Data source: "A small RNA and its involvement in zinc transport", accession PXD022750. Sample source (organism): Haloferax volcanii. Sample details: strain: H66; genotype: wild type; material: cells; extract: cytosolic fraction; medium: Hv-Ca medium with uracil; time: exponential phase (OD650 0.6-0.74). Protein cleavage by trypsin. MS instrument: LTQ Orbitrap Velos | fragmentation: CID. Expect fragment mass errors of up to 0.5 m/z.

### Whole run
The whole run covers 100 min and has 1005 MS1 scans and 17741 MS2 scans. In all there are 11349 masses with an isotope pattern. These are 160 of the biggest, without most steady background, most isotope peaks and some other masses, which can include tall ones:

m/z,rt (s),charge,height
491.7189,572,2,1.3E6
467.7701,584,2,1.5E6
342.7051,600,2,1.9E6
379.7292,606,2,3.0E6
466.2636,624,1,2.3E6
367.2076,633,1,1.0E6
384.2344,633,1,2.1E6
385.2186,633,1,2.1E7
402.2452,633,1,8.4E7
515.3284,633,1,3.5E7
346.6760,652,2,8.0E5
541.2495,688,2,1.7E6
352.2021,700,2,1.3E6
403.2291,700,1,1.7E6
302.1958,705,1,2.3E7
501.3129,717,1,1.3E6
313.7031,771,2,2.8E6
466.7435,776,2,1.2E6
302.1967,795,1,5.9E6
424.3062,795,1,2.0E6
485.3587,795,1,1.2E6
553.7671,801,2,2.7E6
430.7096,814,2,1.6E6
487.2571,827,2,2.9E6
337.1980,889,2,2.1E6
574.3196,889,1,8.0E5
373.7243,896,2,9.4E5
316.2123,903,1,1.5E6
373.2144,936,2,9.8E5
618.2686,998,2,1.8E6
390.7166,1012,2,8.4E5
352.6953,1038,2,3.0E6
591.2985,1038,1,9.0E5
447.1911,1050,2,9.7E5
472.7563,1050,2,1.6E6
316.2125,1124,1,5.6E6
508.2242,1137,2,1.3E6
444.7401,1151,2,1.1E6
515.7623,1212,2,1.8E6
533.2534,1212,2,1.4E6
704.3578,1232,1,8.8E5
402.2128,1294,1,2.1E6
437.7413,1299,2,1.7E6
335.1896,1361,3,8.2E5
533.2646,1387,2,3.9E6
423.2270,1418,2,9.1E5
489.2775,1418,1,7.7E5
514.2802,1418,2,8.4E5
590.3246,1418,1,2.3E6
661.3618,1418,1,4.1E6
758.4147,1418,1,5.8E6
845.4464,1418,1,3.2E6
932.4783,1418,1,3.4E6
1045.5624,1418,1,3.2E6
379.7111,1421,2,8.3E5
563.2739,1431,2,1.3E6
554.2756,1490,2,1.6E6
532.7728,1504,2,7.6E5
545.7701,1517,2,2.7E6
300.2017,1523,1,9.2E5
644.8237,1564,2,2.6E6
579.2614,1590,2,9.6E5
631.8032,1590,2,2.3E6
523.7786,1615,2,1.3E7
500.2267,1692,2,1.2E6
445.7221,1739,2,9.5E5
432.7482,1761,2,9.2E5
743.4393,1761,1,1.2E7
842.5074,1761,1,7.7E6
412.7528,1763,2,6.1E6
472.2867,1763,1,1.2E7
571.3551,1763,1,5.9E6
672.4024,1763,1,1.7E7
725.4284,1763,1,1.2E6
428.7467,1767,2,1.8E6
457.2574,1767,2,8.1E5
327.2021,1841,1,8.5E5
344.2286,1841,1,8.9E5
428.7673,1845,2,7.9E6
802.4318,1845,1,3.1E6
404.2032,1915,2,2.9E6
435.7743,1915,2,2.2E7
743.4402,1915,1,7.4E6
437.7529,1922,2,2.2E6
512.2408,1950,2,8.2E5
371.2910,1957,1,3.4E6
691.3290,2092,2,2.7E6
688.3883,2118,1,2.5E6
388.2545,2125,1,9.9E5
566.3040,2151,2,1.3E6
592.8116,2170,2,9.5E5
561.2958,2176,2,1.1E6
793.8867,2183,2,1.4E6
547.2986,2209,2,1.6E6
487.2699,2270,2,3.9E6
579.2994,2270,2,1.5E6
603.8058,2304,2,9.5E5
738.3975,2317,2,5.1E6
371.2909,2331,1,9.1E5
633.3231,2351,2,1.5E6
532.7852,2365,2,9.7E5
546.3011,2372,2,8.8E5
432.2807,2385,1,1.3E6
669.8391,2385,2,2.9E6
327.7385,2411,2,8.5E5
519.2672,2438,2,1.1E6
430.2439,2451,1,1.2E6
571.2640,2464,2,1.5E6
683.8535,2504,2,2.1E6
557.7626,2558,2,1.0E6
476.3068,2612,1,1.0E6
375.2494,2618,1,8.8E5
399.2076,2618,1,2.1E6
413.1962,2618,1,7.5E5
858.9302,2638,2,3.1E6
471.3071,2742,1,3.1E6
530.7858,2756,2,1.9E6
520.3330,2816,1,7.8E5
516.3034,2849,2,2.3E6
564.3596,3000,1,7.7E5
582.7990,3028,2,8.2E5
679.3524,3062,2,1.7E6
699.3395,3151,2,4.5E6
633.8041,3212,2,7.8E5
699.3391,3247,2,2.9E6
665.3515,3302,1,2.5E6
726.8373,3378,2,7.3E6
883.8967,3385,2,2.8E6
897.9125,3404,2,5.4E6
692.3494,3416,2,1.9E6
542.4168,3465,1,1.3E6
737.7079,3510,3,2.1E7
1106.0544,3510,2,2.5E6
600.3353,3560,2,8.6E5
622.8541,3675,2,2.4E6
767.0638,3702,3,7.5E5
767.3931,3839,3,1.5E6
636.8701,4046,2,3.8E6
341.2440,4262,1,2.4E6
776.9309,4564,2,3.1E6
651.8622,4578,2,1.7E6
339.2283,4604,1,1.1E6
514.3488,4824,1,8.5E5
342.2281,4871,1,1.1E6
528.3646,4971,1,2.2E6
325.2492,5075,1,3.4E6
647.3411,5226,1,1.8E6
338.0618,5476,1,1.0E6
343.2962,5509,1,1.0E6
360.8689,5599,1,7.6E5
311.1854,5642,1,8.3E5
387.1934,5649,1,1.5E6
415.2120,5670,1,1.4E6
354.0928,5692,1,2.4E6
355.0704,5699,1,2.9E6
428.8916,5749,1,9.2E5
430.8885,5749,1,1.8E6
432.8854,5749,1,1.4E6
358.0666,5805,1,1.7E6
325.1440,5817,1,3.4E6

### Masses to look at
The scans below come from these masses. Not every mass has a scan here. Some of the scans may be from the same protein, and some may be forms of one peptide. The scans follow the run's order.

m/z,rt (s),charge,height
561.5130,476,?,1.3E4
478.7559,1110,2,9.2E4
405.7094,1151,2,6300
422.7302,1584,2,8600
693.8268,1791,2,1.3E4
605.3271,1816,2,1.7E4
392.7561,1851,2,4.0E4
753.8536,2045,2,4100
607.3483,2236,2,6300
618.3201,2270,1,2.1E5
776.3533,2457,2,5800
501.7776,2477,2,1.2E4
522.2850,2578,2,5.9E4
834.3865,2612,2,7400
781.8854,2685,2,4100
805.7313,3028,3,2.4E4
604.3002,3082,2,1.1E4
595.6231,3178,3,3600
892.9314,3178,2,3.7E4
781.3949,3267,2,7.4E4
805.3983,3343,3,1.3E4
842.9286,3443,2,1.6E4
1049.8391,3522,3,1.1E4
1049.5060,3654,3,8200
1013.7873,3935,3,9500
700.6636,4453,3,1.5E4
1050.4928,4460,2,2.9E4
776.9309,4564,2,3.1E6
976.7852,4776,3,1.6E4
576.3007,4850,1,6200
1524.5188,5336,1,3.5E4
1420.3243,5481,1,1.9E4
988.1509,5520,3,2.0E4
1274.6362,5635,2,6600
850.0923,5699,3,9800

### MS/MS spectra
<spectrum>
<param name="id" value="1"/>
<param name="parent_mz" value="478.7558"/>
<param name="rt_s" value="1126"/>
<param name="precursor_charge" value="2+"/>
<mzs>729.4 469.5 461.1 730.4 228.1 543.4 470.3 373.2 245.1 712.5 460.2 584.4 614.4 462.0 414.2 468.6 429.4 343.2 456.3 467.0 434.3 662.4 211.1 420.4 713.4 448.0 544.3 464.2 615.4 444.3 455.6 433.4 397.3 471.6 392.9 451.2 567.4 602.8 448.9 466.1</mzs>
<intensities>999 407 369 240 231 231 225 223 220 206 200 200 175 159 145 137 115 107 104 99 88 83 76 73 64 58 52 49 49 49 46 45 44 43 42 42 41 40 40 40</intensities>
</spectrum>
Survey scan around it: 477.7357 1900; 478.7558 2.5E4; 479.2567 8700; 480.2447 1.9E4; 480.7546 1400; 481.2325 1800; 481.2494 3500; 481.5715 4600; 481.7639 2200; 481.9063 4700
Ion assignments: 245.1 = y2, 373.2 = y3, 543.4 = y5, 614.4 = y6, 729.4 = y7, 429.4 = y8²⁺, 228.1 = b2, 343.2 = b3, 414.2 = b4, 584.4 = b6, 712.5 = b7, 211.1 = b2-NH3, 397.3 = b4-NH3, 567.4 = b6-NH3, 469.5 = p-H2O²⁺, 544.3 = y5 M+1, 615.4 = y6 M+1, 713.4 = b7 M+1, 730.4 = y7 M+1
Best match: VQDAGLKPE
Probability correct: 99%

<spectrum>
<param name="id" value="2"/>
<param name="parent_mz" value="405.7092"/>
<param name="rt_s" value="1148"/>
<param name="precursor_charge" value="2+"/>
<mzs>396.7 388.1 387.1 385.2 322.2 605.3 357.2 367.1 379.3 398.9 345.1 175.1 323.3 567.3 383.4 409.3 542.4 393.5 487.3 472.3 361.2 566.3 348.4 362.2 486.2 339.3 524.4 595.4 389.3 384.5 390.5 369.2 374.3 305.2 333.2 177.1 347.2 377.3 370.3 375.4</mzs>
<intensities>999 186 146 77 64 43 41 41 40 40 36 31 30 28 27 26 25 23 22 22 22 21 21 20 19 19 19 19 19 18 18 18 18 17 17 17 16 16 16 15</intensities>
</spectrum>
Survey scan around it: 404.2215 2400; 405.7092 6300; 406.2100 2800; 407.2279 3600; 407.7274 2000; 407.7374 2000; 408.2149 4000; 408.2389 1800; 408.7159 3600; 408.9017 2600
Ion assignments: 175.1 = y1, 322.2 = y2, 409.3 = y3, 385.2 = b4-NH3, 472.3 = b5-NH3, 396.7 = p-H2O²⁺
Best match: QSSVSFR
Probability correct: 65%

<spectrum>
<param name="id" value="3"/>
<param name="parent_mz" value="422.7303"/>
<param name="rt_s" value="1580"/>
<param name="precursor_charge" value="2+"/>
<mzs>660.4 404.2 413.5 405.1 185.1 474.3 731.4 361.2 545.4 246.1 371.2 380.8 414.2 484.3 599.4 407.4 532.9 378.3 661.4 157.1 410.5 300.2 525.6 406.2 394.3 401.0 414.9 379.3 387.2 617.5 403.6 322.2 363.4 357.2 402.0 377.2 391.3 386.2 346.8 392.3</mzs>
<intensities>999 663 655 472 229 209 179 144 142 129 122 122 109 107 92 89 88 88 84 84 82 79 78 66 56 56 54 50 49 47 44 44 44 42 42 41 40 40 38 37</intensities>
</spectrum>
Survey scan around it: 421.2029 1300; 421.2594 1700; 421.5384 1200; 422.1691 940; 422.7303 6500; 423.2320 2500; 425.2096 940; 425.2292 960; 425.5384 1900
Ion assignments: 246.1 = y2, 361.2 = y3, 474.3 = y4, 545.4 = y5, 660.4 = y6, 731.4 = y7, 185.1 = b2, 300.2 = b3, 371.2 = b4, 484.3 = b5, 599.4 = b6, 357.2 = y7-H2O²⁺, 157.1 = a2 or y1-H2O, 413.5 = p-H2O²⁺, 661.4 = y6 M+1
Best match: IADALDAR
Probability correct: 98%

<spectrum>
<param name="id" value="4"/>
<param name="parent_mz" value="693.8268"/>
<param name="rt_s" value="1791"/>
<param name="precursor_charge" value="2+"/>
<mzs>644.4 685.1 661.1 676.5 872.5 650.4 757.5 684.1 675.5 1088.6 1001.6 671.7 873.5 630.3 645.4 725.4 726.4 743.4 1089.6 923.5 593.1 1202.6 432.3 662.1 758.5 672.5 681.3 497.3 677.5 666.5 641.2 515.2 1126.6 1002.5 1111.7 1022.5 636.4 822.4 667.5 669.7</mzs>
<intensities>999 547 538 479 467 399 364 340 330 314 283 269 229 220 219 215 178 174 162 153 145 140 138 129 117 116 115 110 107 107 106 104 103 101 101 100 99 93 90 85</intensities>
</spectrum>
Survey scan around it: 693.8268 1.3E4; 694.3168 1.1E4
Ion assignments: 432.3 = y4, 644.4 = y6, 757.5 = y7, 872.5 = y8, 1001.6 = y9, 1088.6 = y10, 1202.6 = y11, 650.4 = y12²⁺, 515.2 = b5, 630.3 = b6, 743.4 = b7, 1111.7 = b11, 497.3 = b5-H2O, 725.4 = b7-H2O, 822.4 = b8-H2O, 685.1 = p-H2O²⁺, 645.4 = y6 M+1, 758.5 = y7 M+1, 873.5 = y8 M+1, 1002.5 = y9 M+1, 1089.6 = y10 M+1
Best match: SPNSEDLPDGVEK
Probability correct: 90%

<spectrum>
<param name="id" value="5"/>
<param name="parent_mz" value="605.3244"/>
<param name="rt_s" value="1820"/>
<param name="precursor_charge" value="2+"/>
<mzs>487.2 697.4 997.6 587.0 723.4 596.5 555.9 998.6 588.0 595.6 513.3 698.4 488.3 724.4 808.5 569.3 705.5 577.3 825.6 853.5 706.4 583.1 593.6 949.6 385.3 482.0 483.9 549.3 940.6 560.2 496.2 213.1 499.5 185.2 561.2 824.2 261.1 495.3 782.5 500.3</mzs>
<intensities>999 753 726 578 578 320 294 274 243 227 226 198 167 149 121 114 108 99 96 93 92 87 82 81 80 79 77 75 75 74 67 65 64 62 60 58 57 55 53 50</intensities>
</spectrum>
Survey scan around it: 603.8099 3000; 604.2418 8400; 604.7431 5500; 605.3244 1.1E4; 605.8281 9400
Ion assignments: 261.1 = y2, 487.2 = y4, 697.4 = y6, 825.6 = y7, 940.6 = y8, 997.6 = y9, 499.5 = y9²⁺, 555.9 = y10²⁺, 213.1 = b2, 385.3 = b4, 513.3 = b5, 723.4 = b7, 949.6 = b9, 808.5 = y7-NH3, 495.3 = b5-H2O, 496.2 = b5-NH3, 705.5 = b7-H2O, 185.2 = a2, 596.5 = p-H2O²⁺, 488.3 = y4 M+1, 698.4 = y6 M+1, 724.4 = b7 M+1, 998.6 = y9 M+1
Best match: VLGDQPLPENK
Probability correct: 99%

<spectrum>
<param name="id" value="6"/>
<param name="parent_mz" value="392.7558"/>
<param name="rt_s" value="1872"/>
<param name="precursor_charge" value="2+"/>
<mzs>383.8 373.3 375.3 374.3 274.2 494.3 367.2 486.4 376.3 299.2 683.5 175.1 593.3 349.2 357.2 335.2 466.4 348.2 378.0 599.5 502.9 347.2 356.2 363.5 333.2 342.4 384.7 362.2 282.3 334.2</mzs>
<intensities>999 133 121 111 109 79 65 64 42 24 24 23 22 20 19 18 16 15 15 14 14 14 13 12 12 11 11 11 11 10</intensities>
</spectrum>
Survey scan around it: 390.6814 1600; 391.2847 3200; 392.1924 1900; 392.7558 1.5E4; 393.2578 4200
Ion assignments: 175.1 = y1, 274.2 = y2, 373.3 = y3, 486.4 = y4, 299.2 = b3, 494.3 = b5-NH3, 593.3 = b6-NH3, 383.8 = p-H2O²⁺
Best match: QGIIVVR
Probability correct: 99%

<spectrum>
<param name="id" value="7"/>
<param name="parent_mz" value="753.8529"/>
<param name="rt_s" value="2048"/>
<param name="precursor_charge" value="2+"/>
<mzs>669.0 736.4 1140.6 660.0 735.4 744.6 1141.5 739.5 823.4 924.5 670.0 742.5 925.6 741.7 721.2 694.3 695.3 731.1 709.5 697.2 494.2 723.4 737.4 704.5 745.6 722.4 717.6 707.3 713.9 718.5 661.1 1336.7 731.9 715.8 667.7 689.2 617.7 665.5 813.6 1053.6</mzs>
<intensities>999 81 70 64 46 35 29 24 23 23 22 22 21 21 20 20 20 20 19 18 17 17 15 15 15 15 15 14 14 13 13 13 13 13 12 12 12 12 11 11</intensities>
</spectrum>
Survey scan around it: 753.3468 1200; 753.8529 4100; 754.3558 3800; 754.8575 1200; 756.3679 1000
Ion assignments: 494.2 = y4, 694.3 = y6, 823.4 = y7, 924.5 = y8, 1140.6 = y10, 669.0 = y12²⁺, 660.0 = y12-H2O²⁺, 1141.5 = y10 M+1
Best match: VAPVSETEAEDMTK
Probability correct: 99%

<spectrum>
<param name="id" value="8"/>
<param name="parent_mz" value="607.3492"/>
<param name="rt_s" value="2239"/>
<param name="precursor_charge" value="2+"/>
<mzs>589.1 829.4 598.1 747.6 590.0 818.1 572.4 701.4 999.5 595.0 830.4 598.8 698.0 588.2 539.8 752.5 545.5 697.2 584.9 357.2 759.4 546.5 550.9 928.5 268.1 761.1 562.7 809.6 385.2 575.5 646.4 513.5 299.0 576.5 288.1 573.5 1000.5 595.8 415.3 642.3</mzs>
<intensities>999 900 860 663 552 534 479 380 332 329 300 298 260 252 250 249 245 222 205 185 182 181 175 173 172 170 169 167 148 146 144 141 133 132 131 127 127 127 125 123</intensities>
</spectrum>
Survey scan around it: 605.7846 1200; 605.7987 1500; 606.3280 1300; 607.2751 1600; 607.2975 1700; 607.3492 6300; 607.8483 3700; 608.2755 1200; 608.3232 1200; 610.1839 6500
Ion assignments: 288.1 = y2, 572.4 = y5, 701.4 = y6, 829.4 = y7, 415.3 = y7²⁺, 928.5 = y8, 999.5 = y9, 550.9 = y10²⁺, 385.2 = b4, 642.3 = b6, 268.1 = b3-H2O, 357.2 = a4, 598.1 = p-H2O²⁺, 573.5 = y5 M+1, 830.4 = y7 M+1, 1000.5 = y9 M+1
Best match: LTAVQEGNLIR
Probability correct: 99%

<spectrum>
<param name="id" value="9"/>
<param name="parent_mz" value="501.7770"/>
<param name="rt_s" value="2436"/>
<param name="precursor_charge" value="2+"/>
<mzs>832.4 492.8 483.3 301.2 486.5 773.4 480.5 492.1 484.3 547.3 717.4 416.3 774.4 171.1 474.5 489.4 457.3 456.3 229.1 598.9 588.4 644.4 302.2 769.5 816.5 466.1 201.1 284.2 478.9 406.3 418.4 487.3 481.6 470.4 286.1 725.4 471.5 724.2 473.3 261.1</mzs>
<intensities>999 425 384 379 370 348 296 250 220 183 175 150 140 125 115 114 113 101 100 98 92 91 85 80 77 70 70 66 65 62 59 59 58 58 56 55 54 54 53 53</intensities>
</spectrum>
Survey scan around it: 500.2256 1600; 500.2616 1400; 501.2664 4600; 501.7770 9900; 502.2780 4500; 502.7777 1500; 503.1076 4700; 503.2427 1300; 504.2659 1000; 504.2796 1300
Ion assignments: 418.4 = y4, 547.3 = y5, 717.4 = y7, 832.4 = y8, 171.1 = b2, 286.1 = b3, 456.3 = b5, 769.5 = b8, 457.3 = y9-H2O²⁺, 492.8 = p-H2O²⁺
Best match: AVDGLEALSK
Probability correct: 99%

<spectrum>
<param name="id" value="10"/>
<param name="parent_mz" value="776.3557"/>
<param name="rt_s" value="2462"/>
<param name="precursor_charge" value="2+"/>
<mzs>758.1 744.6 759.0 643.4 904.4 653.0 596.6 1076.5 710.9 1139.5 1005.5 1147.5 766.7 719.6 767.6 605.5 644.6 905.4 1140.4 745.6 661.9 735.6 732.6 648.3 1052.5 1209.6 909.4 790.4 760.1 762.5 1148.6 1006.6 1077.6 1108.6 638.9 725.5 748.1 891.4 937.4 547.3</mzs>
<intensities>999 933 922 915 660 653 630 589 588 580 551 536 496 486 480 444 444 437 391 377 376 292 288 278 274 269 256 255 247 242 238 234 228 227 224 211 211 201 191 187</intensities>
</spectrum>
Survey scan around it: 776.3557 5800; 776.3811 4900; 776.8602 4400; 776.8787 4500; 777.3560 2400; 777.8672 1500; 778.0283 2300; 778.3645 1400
Ion assignments: 732.6 = y6, 904.4 = y8, 1005.5 = y9, 1076.5 = y10, 1147.5 = y11, 547.3 = b6, 648.3 = b7, 905.4 = y8 M+1, 1006.6 = y9 M+1, 1077.6 = y10 M+1, 1148.6 = y11 M+1
Best match: DM[Oxidation]AAAATGDLTDEVR
Probability correct: 90%

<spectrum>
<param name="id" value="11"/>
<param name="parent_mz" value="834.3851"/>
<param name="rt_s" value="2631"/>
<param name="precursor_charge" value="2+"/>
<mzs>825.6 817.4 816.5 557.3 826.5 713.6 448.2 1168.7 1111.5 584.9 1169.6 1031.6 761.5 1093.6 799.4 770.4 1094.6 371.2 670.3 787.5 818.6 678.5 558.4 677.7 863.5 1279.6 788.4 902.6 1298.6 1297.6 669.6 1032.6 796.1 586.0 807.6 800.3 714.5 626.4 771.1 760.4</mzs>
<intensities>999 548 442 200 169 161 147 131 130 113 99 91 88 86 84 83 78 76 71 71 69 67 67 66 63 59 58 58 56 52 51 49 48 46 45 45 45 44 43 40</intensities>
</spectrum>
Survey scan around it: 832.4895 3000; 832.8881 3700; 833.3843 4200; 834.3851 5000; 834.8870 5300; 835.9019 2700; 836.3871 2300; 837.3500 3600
Ion assignments: 557.3 = y4, 787.5 = y6, 902.6 = y7, 1031.6 = y8, 1168.7 = y9, 584.9 = y9²⁺, 713.6 = y12²⁺, 1111.5 = b10, 863.5 = b8-H2O, 1093.6 = b10-H2O, 825.6 = p-H2O²⁺, 558.4 = y4 M+1, 1032.6 = y8 M+1, 1169.6 = y9 M+1
Best match: ELAGEHEDTEWPVR
Probability correct: 99%

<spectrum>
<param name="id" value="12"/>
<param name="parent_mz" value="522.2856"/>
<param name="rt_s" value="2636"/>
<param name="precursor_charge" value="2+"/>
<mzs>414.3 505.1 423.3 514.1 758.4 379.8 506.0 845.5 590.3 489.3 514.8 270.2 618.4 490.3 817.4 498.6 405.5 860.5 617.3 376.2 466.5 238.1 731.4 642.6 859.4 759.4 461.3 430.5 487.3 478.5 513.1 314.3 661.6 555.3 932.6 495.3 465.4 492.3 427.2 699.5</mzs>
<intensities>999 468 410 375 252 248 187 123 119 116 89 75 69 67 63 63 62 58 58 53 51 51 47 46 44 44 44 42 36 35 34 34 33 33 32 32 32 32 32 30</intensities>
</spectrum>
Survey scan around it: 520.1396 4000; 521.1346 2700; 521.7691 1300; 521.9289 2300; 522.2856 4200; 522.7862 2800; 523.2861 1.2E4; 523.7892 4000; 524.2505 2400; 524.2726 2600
Ion assignments: 489.3 = y3, 617.3 = y4, 859.4 = y6, 430.5 = y6²⁺, 314.3 = b3, 427.2 = b4, 555.3 = b5, 514.1 = p-NH3²⁺
Best match: LAELQWQR
Probability correct: 90%

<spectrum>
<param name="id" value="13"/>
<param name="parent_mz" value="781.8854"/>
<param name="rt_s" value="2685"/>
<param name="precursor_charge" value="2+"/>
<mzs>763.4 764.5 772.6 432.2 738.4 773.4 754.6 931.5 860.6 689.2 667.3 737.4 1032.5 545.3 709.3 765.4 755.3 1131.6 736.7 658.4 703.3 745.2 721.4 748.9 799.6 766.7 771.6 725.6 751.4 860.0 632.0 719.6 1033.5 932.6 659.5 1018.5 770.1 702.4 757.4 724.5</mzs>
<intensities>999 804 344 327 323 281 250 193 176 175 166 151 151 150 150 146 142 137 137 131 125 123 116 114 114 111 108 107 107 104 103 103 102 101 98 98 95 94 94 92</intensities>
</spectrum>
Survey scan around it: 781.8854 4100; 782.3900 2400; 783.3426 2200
Ion assignments: 432.2 = y4, 545.3 = y5, 658.4 = y6, 860.6 = y8, 931.5 = y9, 1032.5 = y10, 703.3 = b8, 1018.5 = b11, 1131.6 = b12, 772.6 = p-H2O²⁺, 932.6 = y9 M+1, 1033.5 = y10 M+1
Best match: ADIGSSTASDIIN[Deamidated]AAR
Probability correct: 90%

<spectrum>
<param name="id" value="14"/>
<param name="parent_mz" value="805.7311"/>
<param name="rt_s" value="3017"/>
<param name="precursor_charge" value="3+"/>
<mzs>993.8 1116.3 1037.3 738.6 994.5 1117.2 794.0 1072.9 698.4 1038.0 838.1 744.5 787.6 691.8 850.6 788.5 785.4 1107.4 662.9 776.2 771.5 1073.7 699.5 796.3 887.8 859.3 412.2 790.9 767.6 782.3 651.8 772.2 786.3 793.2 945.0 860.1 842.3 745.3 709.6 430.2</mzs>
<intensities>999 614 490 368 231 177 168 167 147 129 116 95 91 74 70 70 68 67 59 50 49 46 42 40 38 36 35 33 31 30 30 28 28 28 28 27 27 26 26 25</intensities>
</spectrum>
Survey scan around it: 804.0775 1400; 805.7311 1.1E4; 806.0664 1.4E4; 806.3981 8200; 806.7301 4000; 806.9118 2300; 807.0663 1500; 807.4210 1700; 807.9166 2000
Ion assignments: 698.4 = y6, 651.8 = y11²⁺, 838.1 = y15²⁺, 945.0 = y17²⁺, 993.8 = y18²⁺, 1037.3 = y19²⁺, 1072.9 = y20²⁺, 1116.3 = y21²⁺, 744.5 = y21³⁺, 430.2 = b5, 412.2 = b5-H2O, 699.5 = y6 M+1
Best match: ALSASPDVAEGDDRFSVPEPTVR
Probability correct: 90%

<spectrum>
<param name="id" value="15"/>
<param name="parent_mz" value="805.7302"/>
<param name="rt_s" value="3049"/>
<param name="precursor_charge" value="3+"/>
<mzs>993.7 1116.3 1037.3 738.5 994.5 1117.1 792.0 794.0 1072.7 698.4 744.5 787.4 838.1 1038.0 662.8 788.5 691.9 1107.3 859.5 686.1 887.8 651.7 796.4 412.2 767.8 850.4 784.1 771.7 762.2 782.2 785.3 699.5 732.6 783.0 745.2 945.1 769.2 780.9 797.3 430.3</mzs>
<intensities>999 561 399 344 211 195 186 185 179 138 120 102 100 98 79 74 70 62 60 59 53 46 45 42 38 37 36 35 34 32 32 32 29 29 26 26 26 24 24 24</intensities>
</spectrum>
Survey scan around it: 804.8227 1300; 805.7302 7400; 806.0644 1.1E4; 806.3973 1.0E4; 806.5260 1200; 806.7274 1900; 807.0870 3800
Same precursor as scan 14. Shared peaks include scan 14's y6, y15²⁺, y17²⁺, y18²⁺, y19²⁺, y20²⁺, y21²⁺ and y21³⁺.
Ion assignments: 698.4 = y6, 838.1 = y15²⁺, 945.1 = y17²⁺, 993.7 = y18²⁺, 1037.3 = y19²⁺, 1072.7 = y20²⁺, 1116.3 = y21²⁺, 744.5 = y21³⁺, 430.3 = b5, 859.5 = b17²⁺, 412.2 = b5-H2O, 699.5 = y6 M+1
Best match: ALSASPDVAEGDDRFSVPEPTVR
Probability correct: 90%

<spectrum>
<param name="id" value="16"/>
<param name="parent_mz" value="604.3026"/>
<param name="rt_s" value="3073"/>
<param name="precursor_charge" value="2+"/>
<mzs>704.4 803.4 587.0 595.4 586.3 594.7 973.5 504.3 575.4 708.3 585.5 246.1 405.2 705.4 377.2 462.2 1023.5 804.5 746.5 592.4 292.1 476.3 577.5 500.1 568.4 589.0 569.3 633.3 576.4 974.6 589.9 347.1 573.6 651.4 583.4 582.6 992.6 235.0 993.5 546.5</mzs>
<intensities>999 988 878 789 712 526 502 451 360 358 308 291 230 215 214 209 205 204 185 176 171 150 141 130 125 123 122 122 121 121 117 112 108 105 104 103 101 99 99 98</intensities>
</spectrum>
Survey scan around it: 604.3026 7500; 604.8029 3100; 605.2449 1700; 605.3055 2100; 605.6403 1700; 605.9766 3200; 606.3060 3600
Ion assignments: 347.1 = y3, 462.2 = y4, 575.4 = y5, 704.4 = y6, 803.4 = y7, 973.5 = y9, 235.0 = b2, 292.1 = b3, 405.2 = b4, 504.3 = b5, 633.3 = b6, 746.5 = b7, 377.2 = a4, 476.3 = a5, 595.4 = p-H2O²⁺, 576.4 = y5 M+1, 705.4 = y6 M+1, 804.5 = y7 M+1, 974.6 = y9 M+1
Best match: AYGLVELDGDR
Probability correct: 99%

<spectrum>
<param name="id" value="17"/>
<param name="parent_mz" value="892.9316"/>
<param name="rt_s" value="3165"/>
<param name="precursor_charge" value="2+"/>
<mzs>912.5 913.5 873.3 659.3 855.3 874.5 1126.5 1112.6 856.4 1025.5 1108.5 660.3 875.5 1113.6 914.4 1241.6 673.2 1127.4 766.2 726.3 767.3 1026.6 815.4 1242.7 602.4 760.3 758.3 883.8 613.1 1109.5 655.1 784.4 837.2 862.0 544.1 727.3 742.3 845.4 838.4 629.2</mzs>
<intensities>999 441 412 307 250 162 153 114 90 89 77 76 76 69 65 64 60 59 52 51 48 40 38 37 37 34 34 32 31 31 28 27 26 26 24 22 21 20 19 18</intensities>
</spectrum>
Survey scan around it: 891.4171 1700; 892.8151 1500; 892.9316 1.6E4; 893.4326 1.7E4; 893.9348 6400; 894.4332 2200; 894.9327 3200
Ion assignments: 602.4 = y6, 659.3 = y7, 758.3 = y8, 815.4 = y9, 912.5 = y10, 1025.5 = y11, 1112.6 = y12, 1241.6 = y13, 544.1 = b5, 673.2 = b6, 760.3 = b7, 873.3 = b8, 1126.5 = b11, 655.1 = b6-H2O, 742.3 = b7-H2O, 855.3 = b8-H2O, 1108.5 = b11-H2O, 845.4 = a8, 660.3 = y7 M+1, 856.4 = b8-H2O M+1, 913.5 = y10 M+1, 1026.6 = y11 M+1, 1109.5 = b11-H2O M+1, 1113.6 = y12 M+1, 1127.4 = b11 M+1, 1242.7 = y13 M+1
Best match: AEDDLESLPGVGPATADK
Probability correct: 90%

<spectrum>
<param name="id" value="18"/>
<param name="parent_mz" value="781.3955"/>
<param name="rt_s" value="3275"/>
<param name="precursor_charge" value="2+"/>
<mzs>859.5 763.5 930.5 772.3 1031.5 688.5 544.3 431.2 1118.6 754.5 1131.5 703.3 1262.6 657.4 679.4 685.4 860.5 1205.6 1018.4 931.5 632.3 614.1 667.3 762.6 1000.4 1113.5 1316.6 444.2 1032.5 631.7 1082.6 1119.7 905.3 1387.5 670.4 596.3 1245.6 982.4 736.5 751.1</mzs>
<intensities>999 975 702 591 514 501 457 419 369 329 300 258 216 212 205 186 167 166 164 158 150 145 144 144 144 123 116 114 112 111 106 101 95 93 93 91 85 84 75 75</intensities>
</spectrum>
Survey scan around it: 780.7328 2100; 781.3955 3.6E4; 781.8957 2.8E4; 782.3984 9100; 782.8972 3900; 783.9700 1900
Relative to scan 13, the neutral mass is about 0.98 Da lighter. Recurring here: that scan's b8, b11 and b12.
Ion assignments: 431.2 = y4, 544.3 = y5, 657.4 = y6, 859.5 = y8, 930.5 = y9, 1031.5 = y10, 1118.6 = y11, 1205.6 = y12, 1262.6 = y13, 688.5 = y14²⁺, 444.2 = b5, 632.3 = b7, 703.3 = b8, 905.3 = b10, 1018.4 = b11, 1131.5 = b12, 1245.6 = b13, 1316.6 = b14, 1387.5 = b15, 754.5 = y7-H2O, 679.4 = y14-H2O²⁺, 614.1 = b7-H2O, 685.4 = b8-H2O, 1000.4 = b11-H2O, 1113.5 = b12-H2O, 860.5 = y8 M+1, 931.5 = y9 M+1, 1032.5 = y10 M+1, 1119.7 = y11 M+1
Best match: ADIGSSTASDIINAAR
Probability correct: 99%

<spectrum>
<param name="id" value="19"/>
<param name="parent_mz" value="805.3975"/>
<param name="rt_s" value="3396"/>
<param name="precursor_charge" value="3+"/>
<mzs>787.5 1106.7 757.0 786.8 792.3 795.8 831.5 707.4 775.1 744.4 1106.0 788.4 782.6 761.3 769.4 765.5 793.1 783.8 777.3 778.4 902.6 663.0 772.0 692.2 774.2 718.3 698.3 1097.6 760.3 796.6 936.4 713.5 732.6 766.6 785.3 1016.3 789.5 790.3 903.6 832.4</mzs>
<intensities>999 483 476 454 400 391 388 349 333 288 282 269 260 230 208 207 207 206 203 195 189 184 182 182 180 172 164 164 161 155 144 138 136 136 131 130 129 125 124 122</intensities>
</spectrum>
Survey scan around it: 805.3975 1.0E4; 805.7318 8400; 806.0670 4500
Ion assignments: 744.4 = y7, 831.5 = y8, 902.6 = y9, 782.6 = y15²⁺, 707.4 = b13²⁺, 757.0 = b14²⁺, 792.3 = b15²⁺, 832.4 = y8 M+1, 903.6 = y9 M+1
Best match: LVESGYDSYQSIAVASPGELSNK
Probability correct: 60%

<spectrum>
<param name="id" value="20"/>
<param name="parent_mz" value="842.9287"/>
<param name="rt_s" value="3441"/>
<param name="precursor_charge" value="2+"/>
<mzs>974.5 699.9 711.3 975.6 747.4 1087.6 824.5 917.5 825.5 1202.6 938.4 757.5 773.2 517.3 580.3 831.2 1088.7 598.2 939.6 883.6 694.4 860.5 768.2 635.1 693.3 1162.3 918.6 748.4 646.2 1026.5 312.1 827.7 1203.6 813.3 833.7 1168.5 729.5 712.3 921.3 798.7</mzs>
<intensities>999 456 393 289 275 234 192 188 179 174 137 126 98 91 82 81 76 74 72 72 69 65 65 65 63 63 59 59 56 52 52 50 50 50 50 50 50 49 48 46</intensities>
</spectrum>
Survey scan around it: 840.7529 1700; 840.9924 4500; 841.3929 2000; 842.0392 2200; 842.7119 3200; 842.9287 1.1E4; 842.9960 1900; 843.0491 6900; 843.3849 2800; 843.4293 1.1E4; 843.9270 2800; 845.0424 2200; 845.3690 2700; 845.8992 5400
Ion assignments: 517.3 = y4, 646.2 = y5, 747.4 = y6, 860.5 = y7, 917.5 = y8, 974.5 = y9, 1087.6 = y10, 1202.6 = y11, 699.9 = y13²⁺, 757.5 = y14²⁺, 598.2 = b6, 711.3 = b7, 768.2 = b8, 938.4 = b10, 1168.5 = b12, 729.5 = y6-H2O, 580.3 = b6-H2O, 693.3 = b7-H2O, 694.4 = b7-NH3, 921.3 = b10-NH3, 712.3 = b7 M+1, 748.4 = y6 M+1, 918.6 = y8 M+1, 975.6 = y9 M+1, 1088.7 = y10 M+1, 1203.6 = y11 M+1
Best match: GNDPVDIGGITETIQR
Probability correct: 99%

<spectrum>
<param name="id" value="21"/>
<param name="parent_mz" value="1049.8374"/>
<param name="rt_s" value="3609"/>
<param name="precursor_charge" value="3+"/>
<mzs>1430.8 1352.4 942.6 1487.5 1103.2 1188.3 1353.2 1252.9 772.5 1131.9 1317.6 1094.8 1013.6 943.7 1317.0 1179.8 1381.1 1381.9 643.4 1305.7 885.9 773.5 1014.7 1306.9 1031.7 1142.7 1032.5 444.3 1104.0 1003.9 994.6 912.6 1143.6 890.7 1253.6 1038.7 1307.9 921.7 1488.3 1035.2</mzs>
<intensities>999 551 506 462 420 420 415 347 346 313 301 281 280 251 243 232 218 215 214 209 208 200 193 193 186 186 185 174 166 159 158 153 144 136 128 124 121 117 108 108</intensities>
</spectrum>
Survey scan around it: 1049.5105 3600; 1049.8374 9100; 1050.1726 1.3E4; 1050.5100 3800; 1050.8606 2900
Ion assignments: 444.3 = y4, 643.4 = y6, 772.5 = y7, 942.6 = y9, 1013.6 = y10, 1142.7 = y11, 1305.7 = y12, 1003.9 = b22²⁺, 1103.2 = b24²⁺, 1131.9 = b25²⁺, 1252.9 = b27²⁺, 1317.0 = b28²⁺, 1352.4 = b29²⁺, 1381.1 = b30²⁺, 1487.5 = b32²⁺, 994.6 = b22-H2O²⁺, 1430.8 = b31²⁺ or y30²⁺, 773.5 = y7 M+1, 943.7 = y9 M+1, 1014.7 = y10 M+1, 1143.6 = y11 M+1, 1306.9 = y12 M+1
Best match: TDAGAQ[Deamidated]AASSHTGTIAGSDAAYEAGLEQAGVIR
Probability correct: 45%
Alternative assignments: TDAGAQAASSHTGTIAGSDAAYEAGLEQAGVIR isolated at M+1 (prob. 35%)

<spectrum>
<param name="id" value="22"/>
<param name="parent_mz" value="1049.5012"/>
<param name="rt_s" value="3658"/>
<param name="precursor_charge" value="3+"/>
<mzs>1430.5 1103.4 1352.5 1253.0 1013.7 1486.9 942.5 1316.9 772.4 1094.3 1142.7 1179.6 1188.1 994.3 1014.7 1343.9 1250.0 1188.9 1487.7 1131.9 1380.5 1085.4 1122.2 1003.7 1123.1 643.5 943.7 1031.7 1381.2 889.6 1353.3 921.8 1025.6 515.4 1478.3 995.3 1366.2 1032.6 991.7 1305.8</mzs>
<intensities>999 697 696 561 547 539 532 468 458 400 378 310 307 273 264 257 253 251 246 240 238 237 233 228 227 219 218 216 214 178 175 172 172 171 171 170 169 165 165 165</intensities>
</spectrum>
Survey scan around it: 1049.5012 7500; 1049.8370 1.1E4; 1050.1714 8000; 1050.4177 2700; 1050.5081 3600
Ion assignments: 515.4 = y5, 643.5 = y6, 772.4 = y7, 942.5 = y9, 1013.7 = y10, 1142.7 = y11, 1305.8 = y12, 889.6 = y18²⁺, 1366.2 = y28²⁺, 921.8 = b21²⁺, 1103.4 = b24²⁺, 1131.9 = b25²⁺, 1253.0 = b27²⁺, 1316.9 = b28²⁺, 1352.5 = b29²⁺, 1380.5 = b30²⁺, 1486.9 = b32²⁺, 1094.3 = b24-H2O²⁺, 994.3 = b22-H2O²⁺ or b22-NH3²⁺, 1430.5 = y30²⁺ or b31²⁺, 943.7 = y9 M+1, 1014.7 = y10 M+1
Best match: TDAGAQAASSHTGTIAGSDAAYEAGLEQAGVIR
Probability correct: 90%

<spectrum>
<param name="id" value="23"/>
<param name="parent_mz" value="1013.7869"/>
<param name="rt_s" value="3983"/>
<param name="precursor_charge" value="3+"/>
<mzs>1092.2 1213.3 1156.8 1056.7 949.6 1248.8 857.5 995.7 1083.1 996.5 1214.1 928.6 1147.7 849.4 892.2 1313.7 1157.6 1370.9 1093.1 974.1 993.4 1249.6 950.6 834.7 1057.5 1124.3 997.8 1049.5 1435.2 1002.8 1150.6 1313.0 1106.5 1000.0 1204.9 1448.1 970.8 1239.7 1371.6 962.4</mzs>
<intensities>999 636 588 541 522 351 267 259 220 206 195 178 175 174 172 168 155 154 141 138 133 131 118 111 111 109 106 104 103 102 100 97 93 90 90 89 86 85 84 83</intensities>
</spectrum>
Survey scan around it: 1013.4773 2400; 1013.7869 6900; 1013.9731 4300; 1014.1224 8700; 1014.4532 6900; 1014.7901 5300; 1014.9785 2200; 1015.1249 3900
Ion assignments: 849.4 = y7, 962.4 = y8, 1049.5 = y9, 1106.5 = y10, 834.7 = y14²⁺, 892.2 = y15²⁺, 949.6 = y16²⁺, 1056.7 = y18²⁺, 1092.2 = y19²⁺, 1156.8 = y20²⁺, 1213.3 = y21²⁺, 1248.8 = y22²⁺, 1370.9 = y24²⁺, 1435.2 = y25²⁺, 857.5 = b8, 928.6 = b9, 1239.7 = b12-H2O or y22-H2O²⁺
Best match: GLEDEALEATLDDREM[Oxidation]EGSIDDEETIK
Probability correct: 99%

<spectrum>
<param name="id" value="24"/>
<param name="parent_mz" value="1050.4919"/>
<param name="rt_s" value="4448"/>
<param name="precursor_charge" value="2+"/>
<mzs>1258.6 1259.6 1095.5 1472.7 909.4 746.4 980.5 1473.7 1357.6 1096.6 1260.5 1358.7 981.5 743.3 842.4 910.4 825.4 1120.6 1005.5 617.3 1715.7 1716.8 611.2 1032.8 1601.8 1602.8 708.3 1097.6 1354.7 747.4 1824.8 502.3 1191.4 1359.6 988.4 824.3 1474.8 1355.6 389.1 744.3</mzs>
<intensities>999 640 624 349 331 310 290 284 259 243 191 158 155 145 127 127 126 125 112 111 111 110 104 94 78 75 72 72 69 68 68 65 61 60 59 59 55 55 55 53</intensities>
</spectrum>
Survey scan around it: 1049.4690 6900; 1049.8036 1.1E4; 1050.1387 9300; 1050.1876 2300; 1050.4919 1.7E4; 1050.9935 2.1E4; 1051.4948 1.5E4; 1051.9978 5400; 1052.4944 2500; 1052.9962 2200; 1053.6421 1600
Ion assignments: 389.1 = y3, 502.3 = y4, 617.3 = y5, 746.4 = y6, 909.4 = y7, 980.5 = y8, 1095.5 = y9, 1258.6 = y10, 1357.6 = y11, 1472.7 = y12, 1601.8 = y13, 1715.7 = y14, 743.3 = b7, 842.4 = b8, 1005.5 = b9, 1120.6 = b10, 1191.4 = b11, 1354.7 = b12, 1824.8 = b16, 611.2 = b6-NH3, 824.3 = b8-H2O, 825.4 = b8-NH3, 988.4 = b9-NH3, 744.3 = b7 M+1, 747.4 = y6 M+1, 910.4 = y7 M+1, 981.5 = y8 M+1, 1096.6 = y9 M+1, 1259.6 = y10 M+1, 1355.6 = b12 M+1, 1358.7 = y11 M+1, 1473.7 = y12 M+1, 1602.8 = y13 M+1, 1716.8 = y14 M+1
Best match: VGVENEDVYDAYEDLITR
Probability correct: 99%

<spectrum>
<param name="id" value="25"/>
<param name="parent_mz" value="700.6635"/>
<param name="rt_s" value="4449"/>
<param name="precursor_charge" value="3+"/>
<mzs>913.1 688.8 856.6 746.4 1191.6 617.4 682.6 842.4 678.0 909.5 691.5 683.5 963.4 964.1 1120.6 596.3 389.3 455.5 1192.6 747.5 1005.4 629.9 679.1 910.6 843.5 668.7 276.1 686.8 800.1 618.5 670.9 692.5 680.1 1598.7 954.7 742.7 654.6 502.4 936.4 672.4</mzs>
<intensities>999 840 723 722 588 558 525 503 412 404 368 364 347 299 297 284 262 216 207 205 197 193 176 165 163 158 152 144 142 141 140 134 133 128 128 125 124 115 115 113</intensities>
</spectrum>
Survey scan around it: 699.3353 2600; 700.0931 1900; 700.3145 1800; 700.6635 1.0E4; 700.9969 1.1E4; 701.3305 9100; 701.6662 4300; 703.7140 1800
The same neutral mass as scan 24, in a different charge state and at about the same time. Recurring here: scan 24's b9, b10, b11, y3, y4, y5, y6 and y7.
Ion assignments: 276.1 = y2, 389.3 = y3, 502.4 = y4, 617.4 = y5, 746.4 = y6, 909.5 = y7, 455.5 = y7²⁺, 629.9 = y10²⁺, 842.4 = b8, 1005.4 = b9, 1120.6 = b10, 1191.6 = b11, 596.3 = b11²⁺, 678.0 = b12²⁺, 742.7 = b13²⁺, 1598.7 = b14, 800.1 = b14²⁺, 856.6 = b15²⁺, 913.1 = b16²⁺, 963.4 = b17²⁺, 954.7 = b17-H2O²⁺, 618.5 = y5 M+1, 747.5 = y6 M+1, 843.5 = b8 M+1, 910.6 = y7 M+1, 1192.6 = b11 M+1
Best match: VGVENEDVYDAYEDLITR
Probability correct: 99%

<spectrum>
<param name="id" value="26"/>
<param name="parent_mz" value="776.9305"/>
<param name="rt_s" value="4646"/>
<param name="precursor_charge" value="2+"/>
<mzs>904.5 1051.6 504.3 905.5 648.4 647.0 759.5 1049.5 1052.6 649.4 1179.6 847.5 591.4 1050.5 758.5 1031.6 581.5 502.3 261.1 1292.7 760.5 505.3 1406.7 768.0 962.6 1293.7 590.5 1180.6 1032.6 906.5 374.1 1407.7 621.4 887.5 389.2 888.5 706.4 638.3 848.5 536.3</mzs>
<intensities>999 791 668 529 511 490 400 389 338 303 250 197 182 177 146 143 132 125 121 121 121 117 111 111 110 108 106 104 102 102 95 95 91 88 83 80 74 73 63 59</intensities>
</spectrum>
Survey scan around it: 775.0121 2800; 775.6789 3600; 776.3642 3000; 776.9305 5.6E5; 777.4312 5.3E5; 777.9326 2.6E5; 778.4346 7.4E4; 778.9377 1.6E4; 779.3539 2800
Ion assignments: no assignments
Best match: unidentified

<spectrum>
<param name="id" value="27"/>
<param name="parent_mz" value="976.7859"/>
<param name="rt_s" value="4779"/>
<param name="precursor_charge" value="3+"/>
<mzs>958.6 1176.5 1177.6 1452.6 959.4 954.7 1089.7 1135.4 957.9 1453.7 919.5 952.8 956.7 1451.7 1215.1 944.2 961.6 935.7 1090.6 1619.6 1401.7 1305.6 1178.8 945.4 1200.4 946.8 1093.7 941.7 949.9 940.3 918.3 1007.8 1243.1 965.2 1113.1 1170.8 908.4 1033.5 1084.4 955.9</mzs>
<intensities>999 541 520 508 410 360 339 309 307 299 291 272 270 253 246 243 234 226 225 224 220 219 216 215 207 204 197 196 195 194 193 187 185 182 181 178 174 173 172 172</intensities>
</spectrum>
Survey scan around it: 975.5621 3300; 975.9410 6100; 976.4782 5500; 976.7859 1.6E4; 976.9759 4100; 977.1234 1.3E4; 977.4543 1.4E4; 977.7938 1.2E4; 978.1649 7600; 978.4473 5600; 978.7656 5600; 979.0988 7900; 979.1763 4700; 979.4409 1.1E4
Ion assignments: no assignments
Best match: unassigned

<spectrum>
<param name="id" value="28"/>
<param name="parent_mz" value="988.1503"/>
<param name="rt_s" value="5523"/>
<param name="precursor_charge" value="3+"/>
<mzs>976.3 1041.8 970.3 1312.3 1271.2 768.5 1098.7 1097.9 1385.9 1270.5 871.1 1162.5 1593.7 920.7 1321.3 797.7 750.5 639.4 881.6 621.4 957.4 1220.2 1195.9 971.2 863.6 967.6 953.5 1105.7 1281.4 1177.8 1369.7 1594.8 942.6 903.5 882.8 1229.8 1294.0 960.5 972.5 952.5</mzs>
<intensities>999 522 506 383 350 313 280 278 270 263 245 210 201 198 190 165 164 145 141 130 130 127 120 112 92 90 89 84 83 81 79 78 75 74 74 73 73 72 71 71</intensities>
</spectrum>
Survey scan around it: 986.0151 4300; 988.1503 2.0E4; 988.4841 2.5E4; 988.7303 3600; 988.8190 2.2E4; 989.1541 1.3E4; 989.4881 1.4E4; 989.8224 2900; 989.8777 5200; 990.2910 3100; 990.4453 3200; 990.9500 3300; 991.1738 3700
Ion assignments: 639.4 = y5, 768.5 = y6, 881.6 = y7, 1369.7 = y11, 957.4 = y17²⁺, 1593.7 = b15, 797.7 = b15²⁺, 871.1 = b16²⁺, 920.7 = b17²⁺, 1041.8 = b19²⁺, 1097.9 = b20²⁺, 1162.5 = b21²⁺, 1220.2 = b22²⁺, 1270.5 = b23²⁺, 1321.3 = b24²⁺, 621.4 = y5-H2O, 750.5 = y6-H2O, 863.6 = y7-H2O, 1105.7 = y9-H2O, 976.3 = b18-H2O²⁺, 1385.9 = b25-H2O²⁺, 1594.8 = b15 M+1
Best match: DPQFGPLM[Oxidation]M[Oxidation]FGLGGIFVEILEDTTFR
Probability correct: 60%

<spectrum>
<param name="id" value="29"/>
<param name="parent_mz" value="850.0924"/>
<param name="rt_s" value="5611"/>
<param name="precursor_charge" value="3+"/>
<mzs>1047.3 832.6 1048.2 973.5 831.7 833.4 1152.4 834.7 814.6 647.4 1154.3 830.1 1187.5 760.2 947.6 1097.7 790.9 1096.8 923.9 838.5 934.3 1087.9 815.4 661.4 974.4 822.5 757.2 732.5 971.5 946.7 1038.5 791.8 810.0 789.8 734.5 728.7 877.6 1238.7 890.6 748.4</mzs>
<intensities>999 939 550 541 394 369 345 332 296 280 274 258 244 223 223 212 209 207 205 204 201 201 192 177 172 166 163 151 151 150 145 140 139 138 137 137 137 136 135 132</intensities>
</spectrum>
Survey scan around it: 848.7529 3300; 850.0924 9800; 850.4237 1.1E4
Ion assignments: 647.4 = y7, 748.4 = y8, 877.6 = y9, 934.3 = y10, 1038.5 = y21²⁺, 1238.7 = b13, 734.5 = b16²⁺, 1087.9 = b23²⁺, 1152.4 = b25²⁺, 1187.5 = b26²⁺, 661.4 = b14-H2O²⁺
Best match: SAGEAGIQNVVVITAGFGETGSEGAAR
Probability correct: 60%

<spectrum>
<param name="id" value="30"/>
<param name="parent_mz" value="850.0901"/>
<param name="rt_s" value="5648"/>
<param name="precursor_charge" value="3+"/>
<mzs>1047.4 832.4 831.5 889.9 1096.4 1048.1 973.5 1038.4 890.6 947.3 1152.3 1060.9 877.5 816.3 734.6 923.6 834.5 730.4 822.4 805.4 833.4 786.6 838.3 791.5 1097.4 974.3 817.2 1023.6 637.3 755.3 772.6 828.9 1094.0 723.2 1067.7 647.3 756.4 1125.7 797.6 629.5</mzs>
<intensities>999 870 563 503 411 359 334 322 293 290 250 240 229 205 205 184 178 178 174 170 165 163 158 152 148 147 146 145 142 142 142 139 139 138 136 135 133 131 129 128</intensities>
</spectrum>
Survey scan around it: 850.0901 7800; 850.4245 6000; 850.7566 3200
Ion assignments: 647.3 = y7, 877.5 = y9, 1038.4 = y21²⁺, 1125.7 = b12, 734.6 = b16²⁺, 1023.6 = b22²⁺, 1152.3 = b25²⁺, 730.4 = y8-H2O
Best match: SAGEAGIQNVVVITAGFGETGSEGAAR
Probability correct: 60%

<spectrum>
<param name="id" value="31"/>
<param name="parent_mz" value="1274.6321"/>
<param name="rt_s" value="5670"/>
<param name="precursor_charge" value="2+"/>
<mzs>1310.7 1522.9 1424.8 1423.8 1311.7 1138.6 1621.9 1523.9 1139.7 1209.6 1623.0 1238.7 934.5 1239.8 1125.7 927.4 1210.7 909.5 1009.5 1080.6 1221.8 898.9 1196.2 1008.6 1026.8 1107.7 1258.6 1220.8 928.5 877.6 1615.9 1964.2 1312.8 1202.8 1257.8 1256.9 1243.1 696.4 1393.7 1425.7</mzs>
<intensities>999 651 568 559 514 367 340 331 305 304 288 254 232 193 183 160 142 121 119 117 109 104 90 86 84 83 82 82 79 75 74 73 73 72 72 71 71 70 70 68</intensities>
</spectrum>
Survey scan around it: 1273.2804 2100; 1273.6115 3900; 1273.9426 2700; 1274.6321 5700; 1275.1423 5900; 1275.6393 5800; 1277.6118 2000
Ion assignments: 877.6 = y9, 934.5 = y10, 1138.6 = y12, 1209.6 = y13, 1310.7 = y14, 1423.8 = y15, 1522.9 = y16, 1621.9 = y17, 927.4 = b10, 1026.8 = b11, 1125.7 = b12, 1238.7 = b13, 696.4 = b8-H2O, 909.5 = b10-H2O, 1008.6 = b11-H2O, 1009.5 = b11-NH3, 1107.7 = b12-H2O, 1220.8 = b13-H2O, 1221.8 = b13-NH3, 1393.7 = b15-NH3, 928.5 = b10 M+1, 1139.7 = y12 M+1, 1210.7 = y13 M+1, 1239.8 = b13 M+1, 1311.7 = y14 M+1, 1424.8 = y15 M+1, 1523.9 = y16 M+1, 1623.0 = y17 M+1
Best match: SAGEAGIQNVVVITAGFGETGSEGAAR
Probability correct: 90%

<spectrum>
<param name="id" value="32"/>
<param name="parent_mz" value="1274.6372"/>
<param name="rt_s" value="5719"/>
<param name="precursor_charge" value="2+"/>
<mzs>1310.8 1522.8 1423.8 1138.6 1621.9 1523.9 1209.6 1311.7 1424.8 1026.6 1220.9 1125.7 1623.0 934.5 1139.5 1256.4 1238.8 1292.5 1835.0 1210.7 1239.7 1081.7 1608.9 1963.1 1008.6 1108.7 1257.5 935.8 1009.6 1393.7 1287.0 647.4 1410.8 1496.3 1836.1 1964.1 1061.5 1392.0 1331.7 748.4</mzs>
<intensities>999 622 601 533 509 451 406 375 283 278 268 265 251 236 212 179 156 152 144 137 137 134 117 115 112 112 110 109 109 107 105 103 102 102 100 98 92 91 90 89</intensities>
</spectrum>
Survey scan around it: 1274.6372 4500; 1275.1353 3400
Same precursor as scan 31. Shared peaks include scan 31's b13, y10, y12, y13, y14, y15, y16 and y17.
Ion assignments: 647.4 = y7, 748.4 = y8, 934.5 = y10, 1081.7 = y11, 1138.6 = y12, 1209.6 = y13, 1310.8 = y14, 1423.8 = y15, 1522.8 = y16, 1621.9 = y17, 1835.0 = y19, 1963.1 = y20, 1026.6 = b11, 1125.7 = b12, 1238.8 = b13, 1410.8 = b15, 1008.6 = b11-H2O, 1108.7 = b12-NH3, 1393.7 = b15-NH3, 1139.5 = y12 M+1, 1210.7 = y13 M+1, 1239.7 = b13 M+1, 1311.7 = y14 M+1, 1424.8 = y15 M+1, 1523.9 = y16 M+1, 1623.0 = y17 M+1, 1836.1 = y19 M+1, 1964.1 = y20 M+1
Best match: SAGEAGIQNVVVITAGFGETGSEGAAR
Probability correct: 90%

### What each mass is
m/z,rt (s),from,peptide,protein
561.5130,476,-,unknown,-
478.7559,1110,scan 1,VQDAGLKPE,radA
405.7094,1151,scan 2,QSSVSFR (uncertain),"KRT5 of Homo sapiens (or a close relative), a contaminant, if the peptide is right"
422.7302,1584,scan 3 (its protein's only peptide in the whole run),IADALDAR,Uncharacterized protein (A0A8T5C1E4) (rests on one peptide)
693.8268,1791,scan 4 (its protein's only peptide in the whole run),SPNSEDLPDGVEK,Complex I NDUFA9 subunit family protein (A0A8T5CC10) (rests on one peptide)
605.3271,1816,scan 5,VLGDQPLPENK,acetate--CoA ligase (ADP-forming) (A0A8T5D1B7)
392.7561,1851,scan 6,QGIIVVR,rpl15e
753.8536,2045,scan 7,VAPVSETEAEDMTK,acetate--CoA ligase (ADP-forming) (A0A8T5D1B7)
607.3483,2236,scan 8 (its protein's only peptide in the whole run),LTAVQEGNLIR,ABC transporter substrate-binding protein (A0A558G2W3) (rests on one peptide)
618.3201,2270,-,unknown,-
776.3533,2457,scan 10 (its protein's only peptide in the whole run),DM[Oxidation]AAAATGDLTDEVR,proC (rests on one peptide)
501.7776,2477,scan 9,AVDGLEALSK,acetate--CoA ligase (ADP-forming) (A0A8T5D1B7)
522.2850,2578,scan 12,LAELQWQR,rpl15e
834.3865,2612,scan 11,ELAGEHEDTEWPVR,radA
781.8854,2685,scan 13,ADIGSSTASDIIN[Deamidated]AAR,radA
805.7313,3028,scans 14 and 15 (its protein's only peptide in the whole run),ALSASPDVAEGDDRFSVPEPTVR,Translation initiation factor IF-2 subunit beta (A0A8T5CMB7) (rests on one peptide)
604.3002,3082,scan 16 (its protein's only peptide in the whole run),AYGLVELDGDR,NDP-sugar synthase (A0A8T5D334) (rests on one peptide)
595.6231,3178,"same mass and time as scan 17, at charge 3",AEDDLESLPGVGPATADK,radA
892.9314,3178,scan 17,AEDDLESLPGVGPATADK,radA
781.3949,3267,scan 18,ADIGSSTASDIINAAR,radA
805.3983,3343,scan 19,LVESGYDSYQSIAVASPGELSNK (uncertain),"radA, if the peptide is right"
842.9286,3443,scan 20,GNDPVDIGGITETIQR,acetate--CoA ligase (ADP-forming) (A0A8T5D1B7)
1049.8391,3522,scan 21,TDAGAQ[Deamidated]AASSHTGTIAGSDAAYEAGLEQAGVIR (only a guess),"acetate--CoA ligase (ADP-forming) (A0A8T5D1B7), if the peptide is right"
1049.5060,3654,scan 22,TDAGAQAASSHTGTIAGSDAAYEAGLEQAGVIR,acetate--CoA ligase (ADP-forming) (A0A8T5D1B7)
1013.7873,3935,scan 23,GLEDEALEATLDDREM[Oxidation]EGSIDDEETIK,radA
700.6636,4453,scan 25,VGVENEDVYDAYEDLITR,acetate--CoA ligase (ADP-forming) (A0A8T5D1B7)
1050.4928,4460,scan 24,VGVENEDVYDAYEDLITR,acetate--CoA ligase (ADP-forming) (A0A8T5D1B7)
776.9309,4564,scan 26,unknown,-
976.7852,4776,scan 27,unknown,-
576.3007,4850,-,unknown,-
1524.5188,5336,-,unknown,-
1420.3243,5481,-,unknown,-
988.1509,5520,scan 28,DPQFGPLM[Oxidation]M[Oxidation]FGLGGIFVEILEDTTFR (uncertain),"acetate--CoA ligase (ADP-forming) (A0A8T5D1B7), if the peptide is right"
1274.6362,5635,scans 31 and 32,SAGEAGIQNVVVITAGFGETGSEGAAR,acetate--CoA ligase (ADP-forming) (A0A8T5D1B7)
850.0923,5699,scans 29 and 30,SAGEAGIQNVVVITAGFGETGSEGAAR (uncertain),"acetate--CoA ligase (ADP-forming) (A0A8T5D1B7), if the peptide is right"

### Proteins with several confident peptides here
- Scans 1, 11, 13, 17, 18 and 23: 5 peptides of DNA repair and recombination protein RadA (radA, Q48328). These scans cover residues 2-19, 43-58, 157-183, 213-226 and 335-343 of its 343 residues. Scan 19 may belong here too.
- Scans 5, 7, 9, 20, 22, 24, 25, 31 and 32: 7 peptides of acetate--CoA ligase (ADP-forming) (JK351_10480, A0A8T5D1B7). These scans cover residues 83-109, 241-273, 286-296, 435-444, 539-556, 616-629 and 642-657 of its 697 residues. Scans 21, 28, 29 and 30 may belong here too.
- Scans 6 and 12: 2 peptides of Large ribosomal subunit protein eL15 (rpl15e, A0A558GDC4). These scans cover residues 21-28 and 59-65 of its 196 residues.